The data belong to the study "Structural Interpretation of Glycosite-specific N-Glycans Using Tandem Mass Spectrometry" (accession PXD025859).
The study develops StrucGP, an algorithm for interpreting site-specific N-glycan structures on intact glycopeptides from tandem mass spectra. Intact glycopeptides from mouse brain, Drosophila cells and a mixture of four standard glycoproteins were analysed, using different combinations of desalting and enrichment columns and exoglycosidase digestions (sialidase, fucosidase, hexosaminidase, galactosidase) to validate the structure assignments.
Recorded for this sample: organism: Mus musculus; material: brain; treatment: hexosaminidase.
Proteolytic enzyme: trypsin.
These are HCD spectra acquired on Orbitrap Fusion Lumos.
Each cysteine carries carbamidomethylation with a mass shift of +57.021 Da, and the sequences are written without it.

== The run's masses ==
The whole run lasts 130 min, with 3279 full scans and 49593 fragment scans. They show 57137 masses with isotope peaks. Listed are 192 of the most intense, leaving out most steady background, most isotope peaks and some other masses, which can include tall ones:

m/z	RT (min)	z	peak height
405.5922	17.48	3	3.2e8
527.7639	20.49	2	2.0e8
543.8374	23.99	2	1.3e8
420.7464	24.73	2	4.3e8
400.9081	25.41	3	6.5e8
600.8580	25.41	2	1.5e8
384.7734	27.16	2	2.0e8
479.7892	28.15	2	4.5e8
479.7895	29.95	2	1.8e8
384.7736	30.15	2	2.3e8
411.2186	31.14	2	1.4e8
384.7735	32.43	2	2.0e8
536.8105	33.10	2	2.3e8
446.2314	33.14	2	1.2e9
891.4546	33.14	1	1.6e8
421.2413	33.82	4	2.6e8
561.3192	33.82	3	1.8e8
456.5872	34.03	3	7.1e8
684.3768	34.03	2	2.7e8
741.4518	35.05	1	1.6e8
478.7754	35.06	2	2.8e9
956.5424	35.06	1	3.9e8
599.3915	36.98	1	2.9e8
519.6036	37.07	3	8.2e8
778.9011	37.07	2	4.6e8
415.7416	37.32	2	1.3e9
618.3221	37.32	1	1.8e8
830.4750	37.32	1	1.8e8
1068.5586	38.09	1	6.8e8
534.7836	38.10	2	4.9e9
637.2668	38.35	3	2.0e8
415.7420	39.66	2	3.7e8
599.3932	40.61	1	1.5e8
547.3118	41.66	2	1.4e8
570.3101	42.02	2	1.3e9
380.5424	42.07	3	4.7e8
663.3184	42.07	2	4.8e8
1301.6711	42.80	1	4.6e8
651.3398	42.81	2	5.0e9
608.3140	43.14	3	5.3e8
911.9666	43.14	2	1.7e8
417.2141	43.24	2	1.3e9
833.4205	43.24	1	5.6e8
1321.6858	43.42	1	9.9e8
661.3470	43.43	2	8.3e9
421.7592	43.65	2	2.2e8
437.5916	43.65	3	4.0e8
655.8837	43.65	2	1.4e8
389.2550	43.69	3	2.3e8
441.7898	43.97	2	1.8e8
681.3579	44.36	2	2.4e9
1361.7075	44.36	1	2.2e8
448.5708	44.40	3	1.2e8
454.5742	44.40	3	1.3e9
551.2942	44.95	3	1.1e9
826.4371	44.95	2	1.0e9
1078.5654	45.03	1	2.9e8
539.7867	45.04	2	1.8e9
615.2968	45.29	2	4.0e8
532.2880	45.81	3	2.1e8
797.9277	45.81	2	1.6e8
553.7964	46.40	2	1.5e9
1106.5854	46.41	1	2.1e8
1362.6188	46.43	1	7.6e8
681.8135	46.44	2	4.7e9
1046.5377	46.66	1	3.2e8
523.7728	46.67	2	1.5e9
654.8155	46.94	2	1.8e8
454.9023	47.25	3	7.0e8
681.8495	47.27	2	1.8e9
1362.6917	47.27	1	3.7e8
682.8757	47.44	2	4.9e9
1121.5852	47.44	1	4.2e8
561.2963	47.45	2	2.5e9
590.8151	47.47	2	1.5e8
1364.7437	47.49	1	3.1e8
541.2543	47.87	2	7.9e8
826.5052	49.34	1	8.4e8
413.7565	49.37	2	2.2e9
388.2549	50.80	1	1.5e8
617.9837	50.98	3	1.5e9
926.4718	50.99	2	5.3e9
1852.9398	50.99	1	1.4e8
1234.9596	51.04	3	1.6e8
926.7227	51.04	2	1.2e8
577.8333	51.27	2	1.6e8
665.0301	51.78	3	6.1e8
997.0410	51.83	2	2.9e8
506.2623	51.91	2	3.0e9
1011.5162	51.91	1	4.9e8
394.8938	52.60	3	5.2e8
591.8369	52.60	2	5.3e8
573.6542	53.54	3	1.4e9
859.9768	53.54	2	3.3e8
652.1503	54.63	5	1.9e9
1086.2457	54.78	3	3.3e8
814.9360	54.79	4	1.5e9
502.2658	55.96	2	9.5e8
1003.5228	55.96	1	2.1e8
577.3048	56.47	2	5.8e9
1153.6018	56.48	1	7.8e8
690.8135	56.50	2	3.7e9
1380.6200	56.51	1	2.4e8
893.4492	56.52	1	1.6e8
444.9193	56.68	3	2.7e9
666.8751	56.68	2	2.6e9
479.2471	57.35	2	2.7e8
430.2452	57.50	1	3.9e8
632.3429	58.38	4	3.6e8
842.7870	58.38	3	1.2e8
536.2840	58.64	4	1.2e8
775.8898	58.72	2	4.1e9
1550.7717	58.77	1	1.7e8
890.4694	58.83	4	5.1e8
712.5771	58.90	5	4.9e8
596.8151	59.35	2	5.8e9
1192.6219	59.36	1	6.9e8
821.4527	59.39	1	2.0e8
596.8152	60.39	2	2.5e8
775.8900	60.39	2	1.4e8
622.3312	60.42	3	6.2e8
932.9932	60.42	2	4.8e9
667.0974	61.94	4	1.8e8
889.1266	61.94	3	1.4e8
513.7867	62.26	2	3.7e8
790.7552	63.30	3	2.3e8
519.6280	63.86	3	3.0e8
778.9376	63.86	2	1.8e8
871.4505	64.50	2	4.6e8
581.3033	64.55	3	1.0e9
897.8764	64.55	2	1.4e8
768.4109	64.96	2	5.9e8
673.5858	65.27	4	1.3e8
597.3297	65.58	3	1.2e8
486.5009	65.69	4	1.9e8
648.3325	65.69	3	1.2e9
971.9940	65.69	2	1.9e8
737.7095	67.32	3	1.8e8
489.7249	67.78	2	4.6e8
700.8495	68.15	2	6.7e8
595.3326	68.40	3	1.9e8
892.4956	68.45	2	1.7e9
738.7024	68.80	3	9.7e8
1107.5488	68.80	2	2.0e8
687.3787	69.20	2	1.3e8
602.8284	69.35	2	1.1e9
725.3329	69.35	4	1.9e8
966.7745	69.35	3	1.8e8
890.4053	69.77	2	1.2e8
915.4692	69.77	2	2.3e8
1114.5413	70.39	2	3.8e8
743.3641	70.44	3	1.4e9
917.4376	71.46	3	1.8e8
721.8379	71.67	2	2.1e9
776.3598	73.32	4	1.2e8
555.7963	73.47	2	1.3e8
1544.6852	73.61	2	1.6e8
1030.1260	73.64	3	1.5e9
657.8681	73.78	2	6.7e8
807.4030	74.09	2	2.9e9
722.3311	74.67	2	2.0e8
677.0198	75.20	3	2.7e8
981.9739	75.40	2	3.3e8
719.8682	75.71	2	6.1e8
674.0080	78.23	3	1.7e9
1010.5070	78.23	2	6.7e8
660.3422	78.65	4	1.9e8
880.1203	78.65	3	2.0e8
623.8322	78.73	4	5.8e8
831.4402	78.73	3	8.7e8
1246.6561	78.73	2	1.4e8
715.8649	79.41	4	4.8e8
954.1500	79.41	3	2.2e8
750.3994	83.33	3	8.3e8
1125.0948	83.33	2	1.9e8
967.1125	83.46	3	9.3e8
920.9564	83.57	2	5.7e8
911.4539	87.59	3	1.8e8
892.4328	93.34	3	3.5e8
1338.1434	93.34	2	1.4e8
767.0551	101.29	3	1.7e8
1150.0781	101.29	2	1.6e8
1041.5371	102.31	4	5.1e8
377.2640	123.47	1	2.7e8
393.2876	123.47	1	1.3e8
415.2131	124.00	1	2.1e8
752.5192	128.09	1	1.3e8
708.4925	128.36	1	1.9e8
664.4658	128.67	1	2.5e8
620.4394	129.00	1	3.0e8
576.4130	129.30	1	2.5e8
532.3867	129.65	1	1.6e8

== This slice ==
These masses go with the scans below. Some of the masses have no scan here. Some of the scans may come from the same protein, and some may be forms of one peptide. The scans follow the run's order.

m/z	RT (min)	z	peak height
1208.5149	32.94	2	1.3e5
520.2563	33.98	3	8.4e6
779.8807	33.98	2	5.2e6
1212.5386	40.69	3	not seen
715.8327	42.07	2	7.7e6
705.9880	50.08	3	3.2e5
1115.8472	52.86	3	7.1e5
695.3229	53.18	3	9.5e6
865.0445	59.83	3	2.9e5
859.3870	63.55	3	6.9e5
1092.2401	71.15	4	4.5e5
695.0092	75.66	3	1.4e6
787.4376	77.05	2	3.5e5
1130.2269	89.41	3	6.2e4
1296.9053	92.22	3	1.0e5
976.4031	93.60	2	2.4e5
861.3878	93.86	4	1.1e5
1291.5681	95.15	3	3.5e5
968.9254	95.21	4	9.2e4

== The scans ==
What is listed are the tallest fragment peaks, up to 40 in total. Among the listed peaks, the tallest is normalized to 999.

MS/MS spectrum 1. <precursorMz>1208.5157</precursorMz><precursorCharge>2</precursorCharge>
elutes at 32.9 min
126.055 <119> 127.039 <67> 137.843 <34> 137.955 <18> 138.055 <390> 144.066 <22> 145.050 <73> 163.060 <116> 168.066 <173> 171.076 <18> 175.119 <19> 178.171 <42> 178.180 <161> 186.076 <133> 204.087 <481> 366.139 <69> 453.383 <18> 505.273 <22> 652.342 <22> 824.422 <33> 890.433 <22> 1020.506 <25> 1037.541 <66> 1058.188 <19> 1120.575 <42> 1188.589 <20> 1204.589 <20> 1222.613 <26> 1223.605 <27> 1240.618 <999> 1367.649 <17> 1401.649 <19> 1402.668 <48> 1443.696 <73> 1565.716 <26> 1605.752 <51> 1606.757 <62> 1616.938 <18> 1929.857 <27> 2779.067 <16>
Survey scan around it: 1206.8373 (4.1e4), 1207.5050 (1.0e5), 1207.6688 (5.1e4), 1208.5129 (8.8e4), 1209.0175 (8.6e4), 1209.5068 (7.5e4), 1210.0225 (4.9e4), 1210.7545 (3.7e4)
Fragment ions: y1 = 175.119, y5 = 505.273, y6 = 652.342, y8 = 824.422, HexNAc fragment oxonium = 138.055, HexNAc fragment oxonium = 144.066, HexNAc-2H2O oxonium = 168.066, HexNAc-H2O oxonium = 186.076, HexNAc oxonium = 204.087, HexHexNAc oxonium = 366.139, Y0 = 1037.541, Y1 = 1240.618, Y2 = 1443.696, Y3 = 1605.752, Y5 = 1929.857, Y3 M+1 = 1606.757
Sequence: VN[+1378.4757]ATFTAASR
Confidence in the match: fairly high
Competing matches: none close
Source protein: CUB and sushi domain-containing protein 1 (Csmd1, Q923L3)

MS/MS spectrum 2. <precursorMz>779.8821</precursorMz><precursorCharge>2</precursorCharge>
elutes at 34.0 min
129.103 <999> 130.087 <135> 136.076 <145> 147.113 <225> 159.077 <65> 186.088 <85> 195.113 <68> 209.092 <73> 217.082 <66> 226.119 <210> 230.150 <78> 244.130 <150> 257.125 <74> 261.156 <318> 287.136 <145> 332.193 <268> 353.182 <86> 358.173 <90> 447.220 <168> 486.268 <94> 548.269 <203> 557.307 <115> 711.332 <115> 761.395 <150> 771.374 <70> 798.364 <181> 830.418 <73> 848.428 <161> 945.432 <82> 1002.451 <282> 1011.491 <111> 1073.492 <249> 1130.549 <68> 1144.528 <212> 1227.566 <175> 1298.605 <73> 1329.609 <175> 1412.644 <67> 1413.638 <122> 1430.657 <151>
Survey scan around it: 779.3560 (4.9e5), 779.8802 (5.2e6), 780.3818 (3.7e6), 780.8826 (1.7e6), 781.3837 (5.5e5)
Fragment ions: y1 = 147.113, y2 = 261.156, y3 = 332.193, y4 = 447.220, y5 = 548.269, y6 = 711.332, y7 = 798.364, y8 = 945.432, y9 = 1002.451, y10 = 1073.492, y11 = 1144.528, y13 = 1329.609, y14 = 1430.657, b2 = 230.150, b5 = 486.268, b6 = 557.307, b8 = 761.395, b9 = 848.428, b10 = 1011.491, b12 = 1227.566, b13 = 1298.605, b14 = 1412.644, y1-H2O = 129.103, y1-NH3 = 130.087, y2-NH3 = 244.130, y14-NH3 = 1413.638, b9-H2O = 830.418, internal TG = 159.077, internal GQ = 186.088, internal TD = 217.082, internal GQA = 257.125, internal TGQ = 287.136, internal TGQA = 358.173, immonium Y = 136.076
Sequence: KTGQAAGFSYTDANK
Confidence in the match: high
Competing matches: none close
Source protein: Cytochrome c, somatic (Cycs, P62897)

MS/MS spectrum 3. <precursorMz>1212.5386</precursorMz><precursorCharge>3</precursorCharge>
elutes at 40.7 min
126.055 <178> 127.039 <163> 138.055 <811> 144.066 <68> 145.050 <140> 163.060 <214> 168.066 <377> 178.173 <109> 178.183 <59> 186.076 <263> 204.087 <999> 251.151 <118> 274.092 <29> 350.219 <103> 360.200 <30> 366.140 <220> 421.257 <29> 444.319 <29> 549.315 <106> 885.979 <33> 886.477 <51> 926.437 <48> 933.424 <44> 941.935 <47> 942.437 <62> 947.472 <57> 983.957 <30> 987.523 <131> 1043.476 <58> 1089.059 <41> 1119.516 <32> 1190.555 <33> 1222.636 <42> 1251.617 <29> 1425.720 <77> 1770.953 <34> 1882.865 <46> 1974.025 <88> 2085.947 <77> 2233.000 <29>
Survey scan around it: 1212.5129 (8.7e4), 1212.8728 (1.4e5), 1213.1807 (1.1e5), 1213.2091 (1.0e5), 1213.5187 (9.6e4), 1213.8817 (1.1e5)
Fragment ions: y4 = 444.319, y11 = 1222.636, b2 = 251.151, b3 = 350.219, b4 = 421.257, b5 = 549.315, HexNAc fragment oxonium = 138.055, HexNAc fragment oxonium = 144.066, HexNAc-2H2O oxonium = 168.066, HexNAc-H2O oxonium = 186.076, HexNAc oxonium = 204.087, HexHexNAc oxonium = 366.140, Y0 2+ = 885.979, Y1 2+ = 987.523, Y2 2+ = 1089.059, Y0 = 1770.953, Y1 = 1974.025, Y0 2+ M+1 = 886.477
Sequence: LHVAQPEN[+1864.6342]DSHVALLK
Confidence in the match: fairly high
Competing matches: none close
Source protein: GPI inositol-deacylase (Pgap1, Q3UUQ7)

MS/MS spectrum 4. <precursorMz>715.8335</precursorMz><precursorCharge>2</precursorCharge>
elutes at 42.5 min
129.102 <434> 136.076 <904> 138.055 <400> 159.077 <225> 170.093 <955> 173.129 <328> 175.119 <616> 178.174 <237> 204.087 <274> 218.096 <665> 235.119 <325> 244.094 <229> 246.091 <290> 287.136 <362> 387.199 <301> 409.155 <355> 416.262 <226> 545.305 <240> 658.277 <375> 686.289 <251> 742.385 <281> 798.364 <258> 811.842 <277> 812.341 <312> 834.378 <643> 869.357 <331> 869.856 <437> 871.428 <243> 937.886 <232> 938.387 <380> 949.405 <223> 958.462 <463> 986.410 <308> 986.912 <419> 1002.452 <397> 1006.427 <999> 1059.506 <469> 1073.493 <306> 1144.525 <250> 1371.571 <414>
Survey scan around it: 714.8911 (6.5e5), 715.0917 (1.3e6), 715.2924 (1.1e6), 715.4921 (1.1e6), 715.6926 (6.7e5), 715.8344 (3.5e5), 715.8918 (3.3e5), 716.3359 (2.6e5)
Relative to scan 2, this peptide measures about 128.10 Da lighter. Shared peaks include scan 2's y7, y9, y10 and y11.
Fragment ions: y7 = 798.364, y9 = 1002.452, y10 = 1073.493, y11 = 1144.525, b2 = 159.077, b3 = 287.136, y1-H2O = 129.102, immonium Y = 136.076
Sequence: TGQAAGFSYTDANK
Confidence in the match: fairly high
Competing matches: none close
Source protein: Cytochrome c, somatic (Cycs, P62897)

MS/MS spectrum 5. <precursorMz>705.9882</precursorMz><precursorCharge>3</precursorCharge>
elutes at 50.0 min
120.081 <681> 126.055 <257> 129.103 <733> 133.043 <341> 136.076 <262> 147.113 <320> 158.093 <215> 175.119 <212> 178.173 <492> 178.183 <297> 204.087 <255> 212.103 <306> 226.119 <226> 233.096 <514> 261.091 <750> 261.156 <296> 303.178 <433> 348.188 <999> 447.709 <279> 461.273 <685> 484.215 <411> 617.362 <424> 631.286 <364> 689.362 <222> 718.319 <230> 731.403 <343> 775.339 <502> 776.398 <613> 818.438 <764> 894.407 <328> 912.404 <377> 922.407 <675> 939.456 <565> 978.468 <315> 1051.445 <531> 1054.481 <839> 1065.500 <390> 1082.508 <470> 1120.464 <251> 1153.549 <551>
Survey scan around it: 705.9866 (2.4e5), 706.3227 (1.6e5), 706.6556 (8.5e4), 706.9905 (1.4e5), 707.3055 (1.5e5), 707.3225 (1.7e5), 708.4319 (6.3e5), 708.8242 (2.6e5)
Fragment ions: y1 = 147.113, y2 = 261.156, y3 = 348.188, y4 = 461.273, y6 = 617.362, y7 = 731.403, y8 = 818.438, y9 = 978.468, y10 = 1065.500, b5 = 484.215, b6 = 631.286, b7 = 718.319, b8 = 775.339, b9 = 922.407, b10 = 1051.445, y1-H2O = 129.103, y17-NH3 2+ = 912.404, b11-H2O = 1120.464, a9 = 894.407, immonium F = 120.081, immonium C(cam) = 133.043
Sequence: SSTAHFSGFESCSNGVISNK
Confidence in the match: high
Competing matches: none close
Source protein: Ran-binding protein 9 (Ranbp9, P69566)

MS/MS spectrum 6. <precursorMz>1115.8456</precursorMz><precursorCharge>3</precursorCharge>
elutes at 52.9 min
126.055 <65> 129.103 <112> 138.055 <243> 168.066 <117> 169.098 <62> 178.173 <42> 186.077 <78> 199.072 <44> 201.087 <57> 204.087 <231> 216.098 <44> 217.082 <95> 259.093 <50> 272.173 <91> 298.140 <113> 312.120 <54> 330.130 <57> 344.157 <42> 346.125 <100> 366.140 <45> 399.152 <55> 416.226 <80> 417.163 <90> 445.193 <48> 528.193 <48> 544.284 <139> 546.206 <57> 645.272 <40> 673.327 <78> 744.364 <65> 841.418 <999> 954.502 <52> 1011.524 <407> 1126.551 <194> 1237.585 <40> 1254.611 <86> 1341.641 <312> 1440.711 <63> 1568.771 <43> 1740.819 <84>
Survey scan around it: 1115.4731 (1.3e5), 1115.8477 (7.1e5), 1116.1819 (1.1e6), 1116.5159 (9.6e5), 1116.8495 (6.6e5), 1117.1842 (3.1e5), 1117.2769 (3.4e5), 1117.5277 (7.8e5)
Fragment ions: y2 = 272.173, y4 = 416.226, y5 = 544.284, y6 = 673.327, y7 = 744.364, y8 = 841.418, y9 = 954.502, y10 = 1011.524, y11 = 1126.551, y12 = 1254.611, y13 = 1341.641, y14 = 1440.711, y15 = 1568.771, y17 = 1740.819, b4 = 445.193, b6 = 645.272, y12-NH3 = 1237.585, b2-H2O = 169.098, b3-H2O = 298.140, internal SE-H2O = 199.072, internal EA = 201.087, internal SQ = 216.098, internal SE = 217.082, internal EE = 259.093, internal EEA-H2O = 312.120, internal EEA = 330.130, internal SQQ = 344.157, internal SEE = 346.125, internal SEEA = 417.163
Sequence: VSEEAESQQWDTSKGDQVSQN[+0.9840]GLPAEQGSPR
Confidence in the match: high
Competing matches: none close
Source protein: Spectrin beta chain, non-erythrocytic 1 (Sptbn1, Q62261)

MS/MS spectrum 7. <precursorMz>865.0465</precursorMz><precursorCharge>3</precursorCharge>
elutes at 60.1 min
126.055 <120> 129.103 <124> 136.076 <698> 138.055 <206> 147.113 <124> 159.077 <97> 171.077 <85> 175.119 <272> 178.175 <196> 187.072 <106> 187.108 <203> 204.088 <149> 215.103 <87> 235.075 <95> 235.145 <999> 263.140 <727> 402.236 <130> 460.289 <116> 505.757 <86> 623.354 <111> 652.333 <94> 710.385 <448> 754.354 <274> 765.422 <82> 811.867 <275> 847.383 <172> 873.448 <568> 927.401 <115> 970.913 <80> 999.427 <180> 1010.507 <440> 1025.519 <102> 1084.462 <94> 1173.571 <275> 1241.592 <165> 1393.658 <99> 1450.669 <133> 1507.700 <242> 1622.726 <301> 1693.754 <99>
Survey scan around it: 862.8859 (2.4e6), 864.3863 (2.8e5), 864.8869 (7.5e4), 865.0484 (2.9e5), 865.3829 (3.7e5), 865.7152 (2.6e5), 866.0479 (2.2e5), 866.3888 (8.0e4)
Fragment ions: y1 = 175.119, y4 = 460.289, y5 = 623.354, y6 = 710.385, y7 = 873.448, y8 = 1010.507, y8 2+ = 505.757, y9 = 1173.571, y11 = 1393.658, y12 = 1450.669, y13 = 1507.700, y13 2+ = 754.354, y14 = 1622.726, y14 2+ = 811.867, y15 = 1693.754, y15 2+ = 847.383, y16 2+ = 927.401, y17 2+ = 970.913, y18 2+ = 999.427, b2 = 263.140, a2 = 235.145, internal AN[+0.9840]-CO = 159.077, internal AN[+0.9840] = 187.072, internal VS = 187.108, internal SM[+15.9949] = 235.075, immonium Y = 136.076
Sequence: YVVSM[+15.9949]GSCAN[+0.9840]GGGYYHYSYSVVR
Confidence in the match: high
Competing matches: none close
Source protein: NADH dehydrogenase [ubiquinone] iron-sulfur protein 7, mitochondrial (Ndufs7, Q9DC70)

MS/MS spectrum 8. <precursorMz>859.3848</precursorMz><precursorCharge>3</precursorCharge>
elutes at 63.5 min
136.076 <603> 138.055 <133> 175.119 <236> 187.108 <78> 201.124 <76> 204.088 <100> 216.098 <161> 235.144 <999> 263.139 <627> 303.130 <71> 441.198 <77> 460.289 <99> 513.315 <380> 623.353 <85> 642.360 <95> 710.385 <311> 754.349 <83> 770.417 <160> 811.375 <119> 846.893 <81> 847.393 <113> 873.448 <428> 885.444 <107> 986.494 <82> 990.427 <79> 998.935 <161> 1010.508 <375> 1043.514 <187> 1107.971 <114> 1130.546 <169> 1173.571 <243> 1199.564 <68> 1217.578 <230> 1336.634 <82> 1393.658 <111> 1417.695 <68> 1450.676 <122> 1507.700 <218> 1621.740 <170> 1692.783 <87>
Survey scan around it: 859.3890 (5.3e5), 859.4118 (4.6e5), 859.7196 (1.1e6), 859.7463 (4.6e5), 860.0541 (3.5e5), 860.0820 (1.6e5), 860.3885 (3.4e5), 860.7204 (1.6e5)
Relative to scan 7, the neutral mass is about 16.99 Da lighter. The peaks in common include that scan's y6, y7, y8, y9, y11, y12, y13 and y13 2+.
Fragment ions: y1 = 175.119, y4 = 460.289, y5 = 623.353, y6 = 710.385, y7 = 873.448, y8 = 1010.508, y9 = 1173.571, y10 = 1336.634, y11 = 1393.658, y12 = 1450.676, y13 = 1507.700, y13 2+ = 754.349, y14 = 1621.740, y14 2+ = 811.375, y15 = 1692.783, y15 2+ = 846.893, y18 2+ = 998.935, y20 2+ = 1107.971, b2 = 263.139, y18-NH3 2+ = 990.427, a2 = 235.144, internal VS = 187.108, immonium Y = 136.076, y15 2+ M+1 = 847.393
Sequence: YVVSMGSCANGGGYYHYSYSVVR
Confidence in the match: high
Competing matches: none close
Source protein: NADH dehydrogenase [ubiquinone] iron-sulfur protein 7, mitochondrial (Ndufs7, Q9DC70)
Likely also present: TNSPDLDSQSLSLSSGTDQEPLQR (3+), giving b2 = 216.098, b3 = 303.130, y4 = 513.315, y5 = 642.360, y6 = 770.417, y7 = 885.444, y8 = 986.494, y9 = 1043.514, y10 = 1130.546, y11 = 1217.578, y13 = 1417.695

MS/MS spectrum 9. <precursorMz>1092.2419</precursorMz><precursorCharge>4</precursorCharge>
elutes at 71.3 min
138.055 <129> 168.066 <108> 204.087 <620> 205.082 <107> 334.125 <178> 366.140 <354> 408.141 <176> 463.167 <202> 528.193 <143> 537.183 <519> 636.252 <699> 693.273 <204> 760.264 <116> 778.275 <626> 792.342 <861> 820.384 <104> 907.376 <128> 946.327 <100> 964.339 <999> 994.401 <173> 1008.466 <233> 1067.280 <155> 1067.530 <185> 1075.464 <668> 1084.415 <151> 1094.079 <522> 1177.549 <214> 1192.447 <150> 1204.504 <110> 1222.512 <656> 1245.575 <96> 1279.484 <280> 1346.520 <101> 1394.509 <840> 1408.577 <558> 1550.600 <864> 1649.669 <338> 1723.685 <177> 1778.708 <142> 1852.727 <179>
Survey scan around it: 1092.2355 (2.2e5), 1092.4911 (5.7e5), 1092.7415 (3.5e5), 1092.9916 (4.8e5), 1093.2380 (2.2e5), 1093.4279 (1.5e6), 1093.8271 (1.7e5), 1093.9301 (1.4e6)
Fragment ions: none made
Sequence: no reliable match

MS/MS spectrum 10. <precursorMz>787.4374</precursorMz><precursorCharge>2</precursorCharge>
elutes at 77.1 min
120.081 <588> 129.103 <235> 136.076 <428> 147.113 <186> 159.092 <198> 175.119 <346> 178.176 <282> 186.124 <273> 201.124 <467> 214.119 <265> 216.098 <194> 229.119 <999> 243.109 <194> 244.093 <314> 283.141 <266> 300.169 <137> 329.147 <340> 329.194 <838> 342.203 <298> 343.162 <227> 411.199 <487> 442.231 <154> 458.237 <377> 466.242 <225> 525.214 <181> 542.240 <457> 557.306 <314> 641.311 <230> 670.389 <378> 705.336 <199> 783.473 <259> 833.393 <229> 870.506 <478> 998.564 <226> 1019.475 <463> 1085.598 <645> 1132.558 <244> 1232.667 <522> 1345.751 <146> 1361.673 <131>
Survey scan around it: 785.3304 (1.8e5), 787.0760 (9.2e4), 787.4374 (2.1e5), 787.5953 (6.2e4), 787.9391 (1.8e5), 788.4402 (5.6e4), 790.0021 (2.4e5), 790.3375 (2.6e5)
Fragment ions: y1 = 175.119, y3 = 329.194, y4 = 458.237, y5 = 557.306, y6 = 670.389, y7 = 783.473, y8 = 870.506, y9 = 998.564, y10 = 1085.598, y11 = 1232.667, y12 = 1345.751, b2 = 229.119, b3 = 342.203, a2 = 201.124, internal SQ = 216.098, immonium F = 120.081
Sequence: VEIFSQSLLVEPGR
Confidence in the match: high
Competing matches: none close
Source protein: Microtubule-associated protein (Mapt, A2A5Y6)

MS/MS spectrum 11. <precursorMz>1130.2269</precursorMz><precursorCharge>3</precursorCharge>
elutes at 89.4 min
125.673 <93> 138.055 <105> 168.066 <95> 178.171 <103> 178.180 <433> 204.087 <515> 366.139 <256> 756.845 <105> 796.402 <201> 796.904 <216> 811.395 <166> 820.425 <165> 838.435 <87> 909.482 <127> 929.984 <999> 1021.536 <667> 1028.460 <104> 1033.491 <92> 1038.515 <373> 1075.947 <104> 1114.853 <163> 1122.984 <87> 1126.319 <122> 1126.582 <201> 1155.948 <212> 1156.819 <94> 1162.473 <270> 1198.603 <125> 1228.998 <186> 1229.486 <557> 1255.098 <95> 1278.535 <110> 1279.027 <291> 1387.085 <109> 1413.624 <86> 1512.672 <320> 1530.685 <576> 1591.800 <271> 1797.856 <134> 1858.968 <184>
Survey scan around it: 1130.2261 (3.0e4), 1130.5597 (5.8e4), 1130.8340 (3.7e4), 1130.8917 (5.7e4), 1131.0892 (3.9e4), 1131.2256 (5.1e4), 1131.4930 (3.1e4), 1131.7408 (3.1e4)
Fragment ions: y7 = 811.395, y9 = 1021.536, y15 = 1591.800, y15 2+ = 796.402, y18 = 1858.968, y18 2+ = 929.984, b17 = 1530.685, b20 = 1797.856, b17-H2O = 1512.672, y15 2+ M+1 = 796.904
Sequence: AAPQAGSGSVCGETASVPGLPTEGSVPLPADFFSK
Confidence in the match: low
Competing matches: none close
Source protein: Microtubule-associated protein (Mapt, A2A5Y6), if the peptide is right

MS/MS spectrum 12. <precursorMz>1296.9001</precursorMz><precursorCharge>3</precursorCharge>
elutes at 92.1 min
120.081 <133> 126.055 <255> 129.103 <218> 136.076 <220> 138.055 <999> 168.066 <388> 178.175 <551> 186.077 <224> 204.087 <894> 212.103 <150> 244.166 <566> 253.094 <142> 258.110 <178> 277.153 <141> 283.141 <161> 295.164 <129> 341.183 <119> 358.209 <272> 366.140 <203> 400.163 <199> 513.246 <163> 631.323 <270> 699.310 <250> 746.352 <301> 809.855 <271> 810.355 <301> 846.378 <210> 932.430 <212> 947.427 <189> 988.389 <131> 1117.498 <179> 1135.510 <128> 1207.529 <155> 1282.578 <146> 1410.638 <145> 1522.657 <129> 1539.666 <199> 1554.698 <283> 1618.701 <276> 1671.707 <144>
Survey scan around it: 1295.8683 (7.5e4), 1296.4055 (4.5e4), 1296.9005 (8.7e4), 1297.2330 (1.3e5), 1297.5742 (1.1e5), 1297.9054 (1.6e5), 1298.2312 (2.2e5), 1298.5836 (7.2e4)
Fragment ions: y2 = 244.166, y3 = 358.209, y5 = 631.323, y6 = 746.352, y7 = 932.430, y9 = 1207.529, y13 = 1618.701, y13 2+ = 809.855, b2 = 253.094, b3 = 400.163, b4 = 513.246, b6 = 699.310, b7 = 846.378, b8 = 947.427, b10 = 1135.510, b11 = 1282.578, b12 = 1410.638, b13 = 1539.666, y1-H2O = 129.103, y3-NH3 = 341.183, y13-CH4SO = 1554.698, b10-H2O = 1117.498, b13-NH3 = 1522.657, internal NP = 212.103, internal QE = 258.110, internal ANP = 283.141, immonium F = 120.081, y13 2+ M+1 = 810.355
Sequence: HDFIGEFTSTFQEMQEGTANPGQEM[+15.9949]QWDCINPK
Confidence in the match: high
Competing matches: none close
Source protein: Copine-6 (Cpne6, Q9Z140)

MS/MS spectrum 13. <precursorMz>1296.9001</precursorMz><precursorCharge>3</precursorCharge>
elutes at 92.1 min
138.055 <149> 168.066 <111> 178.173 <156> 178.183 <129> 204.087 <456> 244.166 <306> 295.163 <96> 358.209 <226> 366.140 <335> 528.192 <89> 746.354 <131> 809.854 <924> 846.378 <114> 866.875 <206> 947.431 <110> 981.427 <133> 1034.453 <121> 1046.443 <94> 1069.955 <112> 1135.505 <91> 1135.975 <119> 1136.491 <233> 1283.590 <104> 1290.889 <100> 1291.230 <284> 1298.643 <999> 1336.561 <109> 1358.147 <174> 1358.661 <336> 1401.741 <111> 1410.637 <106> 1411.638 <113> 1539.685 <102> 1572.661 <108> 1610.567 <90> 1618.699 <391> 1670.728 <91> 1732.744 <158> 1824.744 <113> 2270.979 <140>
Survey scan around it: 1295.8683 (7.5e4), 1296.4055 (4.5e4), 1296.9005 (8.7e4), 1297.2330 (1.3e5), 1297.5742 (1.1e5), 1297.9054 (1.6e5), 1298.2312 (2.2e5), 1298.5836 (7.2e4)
Same precursor as scan 12 and at about the same time. Shared peaks include scan 12's b10, b12, b13, y2, y3, y6, y13 and y13 2+.
Fragment ions: y2 = 244.166, y3 = 358.209, y6 = 746.354, y10 = 1336.561, y13 = 1618.699, y13 2+ = 809.854, y14 = 1732.744, y14 2+ = 866.875, y17 2+ = 981.427, b7 = 846.378, b8 = 947.431, b9 = 1034.453, b10 = 1135.505, b12 = 1410.637, b13 = 1539.685, b14 = 1670.728, b20 = 2270.979, b20 2+ = 1135.975, b19-H2O 2+ = 1069.955, prec-H2O 3+ = 1290.889, prec-NH3 3+ = 1291.230, b12 M+1 = 1411.638
Sequence: HDFIGEFTSTFQEMQEGTANPGQEM[+15.9949]QWDCINPK
Confidence in the match: fairly high
Competing matches: none close
Source protein: Copine-6 (Cpne6, Q9Z140)

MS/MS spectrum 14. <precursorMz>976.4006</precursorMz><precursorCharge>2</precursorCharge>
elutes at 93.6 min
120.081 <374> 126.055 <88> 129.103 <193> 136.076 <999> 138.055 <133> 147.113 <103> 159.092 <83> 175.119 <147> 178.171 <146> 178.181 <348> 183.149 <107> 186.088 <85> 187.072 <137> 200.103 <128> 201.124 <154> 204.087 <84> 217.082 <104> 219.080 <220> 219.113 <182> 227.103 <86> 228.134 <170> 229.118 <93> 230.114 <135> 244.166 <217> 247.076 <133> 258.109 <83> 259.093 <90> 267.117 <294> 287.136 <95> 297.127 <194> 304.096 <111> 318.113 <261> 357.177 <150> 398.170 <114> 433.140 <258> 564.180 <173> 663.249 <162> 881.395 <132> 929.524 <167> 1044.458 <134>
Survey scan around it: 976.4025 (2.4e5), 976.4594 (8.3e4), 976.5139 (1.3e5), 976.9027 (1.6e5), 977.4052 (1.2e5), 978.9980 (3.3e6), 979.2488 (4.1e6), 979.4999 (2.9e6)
Fragment ions: y2 = 297.127, b2 = 247.076, b3 = 304.096, b4 = 433.140, b5 = 564.180, b6 = 663.249, a2 = 219.080, internal TQG = 287.136, internal MGE = 318.113, immonium F = 120.081, immonium Y = 136.076
Sequence: DMGEMVTQGQTDAQYMF
Confidence in the match: fairly high
Competing matches: none close
Source protein: Spectrin beta chain, non-erythrocytic 1 (Sptbn1, Q62261)

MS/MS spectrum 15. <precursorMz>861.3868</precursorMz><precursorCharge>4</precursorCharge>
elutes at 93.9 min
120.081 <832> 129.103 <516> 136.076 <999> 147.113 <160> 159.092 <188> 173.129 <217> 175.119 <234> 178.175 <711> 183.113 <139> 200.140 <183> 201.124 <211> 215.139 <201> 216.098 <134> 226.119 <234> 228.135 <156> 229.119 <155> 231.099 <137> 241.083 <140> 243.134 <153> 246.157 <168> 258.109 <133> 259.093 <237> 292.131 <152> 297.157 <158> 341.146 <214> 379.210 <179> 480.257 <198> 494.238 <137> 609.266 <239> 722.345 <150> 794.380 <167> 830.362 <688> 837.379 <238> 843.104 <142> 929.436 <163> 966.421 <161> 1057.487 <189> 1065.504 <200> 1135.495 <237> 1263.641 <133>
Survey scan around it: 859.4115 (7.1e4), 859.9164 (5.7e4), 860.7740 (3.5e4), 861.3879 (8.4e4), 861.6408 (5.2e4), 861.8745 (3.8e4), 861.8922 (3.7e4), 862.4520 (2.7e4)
Fragment ions: y1 = 175.119, y3 = 379.210, y4 = 494.238, y5 = 609.266, y6 = 722.345, y7 = 837.379, y8 = 966.421, b2 = 200.140, b10 = 1135.495, b2-NH3 = 183.113, b3-H2O = 297.157, immonium F = 120.081, immonium Y = 136.076
Sequence: KADYQAVDDEIEANIEEIDANEEDIDDGFR with an M+1 precursor
Confidence in the match: medium
Competing matches: KADYQAVDDEIEAN[+0.9840]IEEIDANEEDIDDGFR [very low]; KADYQAVDDEIEANIEEIDAN[+0.9840]EEDIDDGFR [very low]
Source protein: Calpain-2 catalytic subunit (Capn2, O08529)

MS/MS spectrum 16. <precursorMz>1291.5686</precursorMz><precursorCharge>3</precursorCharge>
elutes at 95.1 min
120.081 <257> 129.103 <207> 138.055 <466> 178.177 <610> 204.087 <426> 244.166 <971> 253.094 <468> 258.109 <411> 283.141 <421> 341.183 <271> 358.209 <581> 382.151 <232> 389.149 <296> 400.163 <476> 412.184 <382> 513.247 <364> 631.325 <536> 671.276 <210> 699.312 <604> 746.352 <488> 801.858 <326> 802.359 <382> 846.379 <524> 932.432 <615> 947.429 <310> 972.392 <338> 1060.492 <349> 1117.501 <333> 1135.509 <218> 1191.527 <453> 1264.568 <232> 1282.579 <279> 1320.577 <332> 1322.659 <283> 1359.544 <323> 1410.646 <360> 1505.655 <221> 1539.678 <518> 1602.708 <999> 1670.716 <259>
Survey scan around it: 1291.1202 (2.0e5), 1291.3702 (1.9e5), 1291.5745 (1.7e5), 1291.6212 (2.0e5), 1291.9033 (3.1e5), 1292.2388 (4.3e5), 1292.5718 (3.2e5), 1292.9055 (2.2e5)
Against scan 12, this peptide measures about 15.99 Da lighter. Recurring here: scan 12's b11, b12, b13, y2, y3, y5, y6 and y7. Moved by the same mass, divided by the ion's charge: that scan's y9 to 1191.527, y13 to 1602.708, y13 2+ to 801.858.
Fragment ions: y2 = 244.166, y3 = 358.209, y5 = 631.325, y6 = 746.352, y7 = 932.432, y8 = 1060.492, y9 = 1191.527, y10 = 1320.577, y12 = 1505.655, y13 = 1602.708, y13 2+ = 801.858, b2 = 253.094, b3 = 400.163, b4 = 513.247, b6 = 699.312, b7 = 846.379, b8 = 947.429, b10 = 1135.509, b11 = 1282.579, b12 = 1410.646, b13 = 1539.678, b14 = 1670.716, y1-H2O = 129.103, y3-NH3 = 341.183, b3-H2O = 382.151, b10-H2O = 1117.501, b11-H2O = 1264.568, internal QE = 258.109, internal ANP = 283.141, internal QEM = 389.149, internal PGQE = 412.184, immonium F = 120.081, y13 2+ M+1 = 802.359
Sequence: HDFIGEFTSTFQEMQEGTANPGQEMQWDCINPK
Confidence in the match: high
Competing matches: none close
Source protein: Copine-6 (Cpne6, Q9Z140)

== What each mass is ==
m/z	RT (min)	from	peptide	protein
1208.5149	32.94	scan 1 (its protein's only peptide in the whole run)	VN[+1378.4757]ATFTAASR	Csmd1 (rests on one peptide)
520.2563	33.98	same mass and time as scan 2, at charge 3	KTGQAAGFSYTDANK	Cycs
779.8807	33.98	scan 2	KTGQAAGFSYTDANK	Cycs
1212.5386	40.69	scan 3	LHVAQPEN[+1864.6342]DSHVALLK	Pgap1
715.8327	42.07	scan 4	TGQAAGFSYTDANK	Cycs
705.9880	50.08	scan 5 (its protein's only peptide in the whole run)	SSTAHFSGFESCSNGVISNK	Ranbp9 (rests on one peptide)
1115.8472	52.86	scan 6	VSEEAESQQWDTSKGDQVSQN[+0.9840]GLPAEQGSPR	Sptbn1
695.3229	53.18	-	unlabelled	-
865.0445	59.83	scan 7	YVVSM[+15.9949]GSCAN[+0.9840]GGGYYHYSYSVVR	Ndufs7
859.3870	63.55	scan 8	YVVSMGSCANGGGYYHYSYSVVR	Ndufs7
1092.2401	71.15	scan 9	unlabelled	-
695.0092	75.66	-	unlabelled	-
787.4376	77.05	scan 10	VEIFSQSLLVEPGR	Mapt
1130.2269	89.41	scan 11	AAPQAGSGSVCGETASVPGLPTEGSVPLPADFFSK (uncertain)	Mapt, if the peptide is right
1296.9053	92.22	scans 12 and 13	HDFIGEFTSTFQEMQEGTANPGQEM[+15.9949]QWDCINPK	Cpne6
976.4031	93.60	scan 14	DMGEMVTQGQTDAQYMF	Sptbn1
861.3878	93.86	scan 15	KADYQAVDDEIEANIEEIDANEEDIDDGFR with an M+1 precursor (uncertain)	Capn2
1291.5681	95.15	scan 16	HDFIGEFTSTFQEMQEGTANPGQEMQWDCINPK	Cpne6
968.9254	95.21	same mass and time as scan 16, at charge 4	HDFIGEFTSTFQEMQEGTANPGQEMQWDCINPK	Cpne6

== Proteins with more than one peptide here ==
- Scans 2 and 4: 2 peptides of Cytochrome c, somatic (Cycs, P62897). These scans cover residues 40-54 of its 105 residues.
- Scans 6 and 14: 2 peptides of Spectrin beta chain, non-erythrocytic 1 (Sptbn1, Q62261). These scans cover residues 1123-1139 and 2109-2139 of its 2363 residues.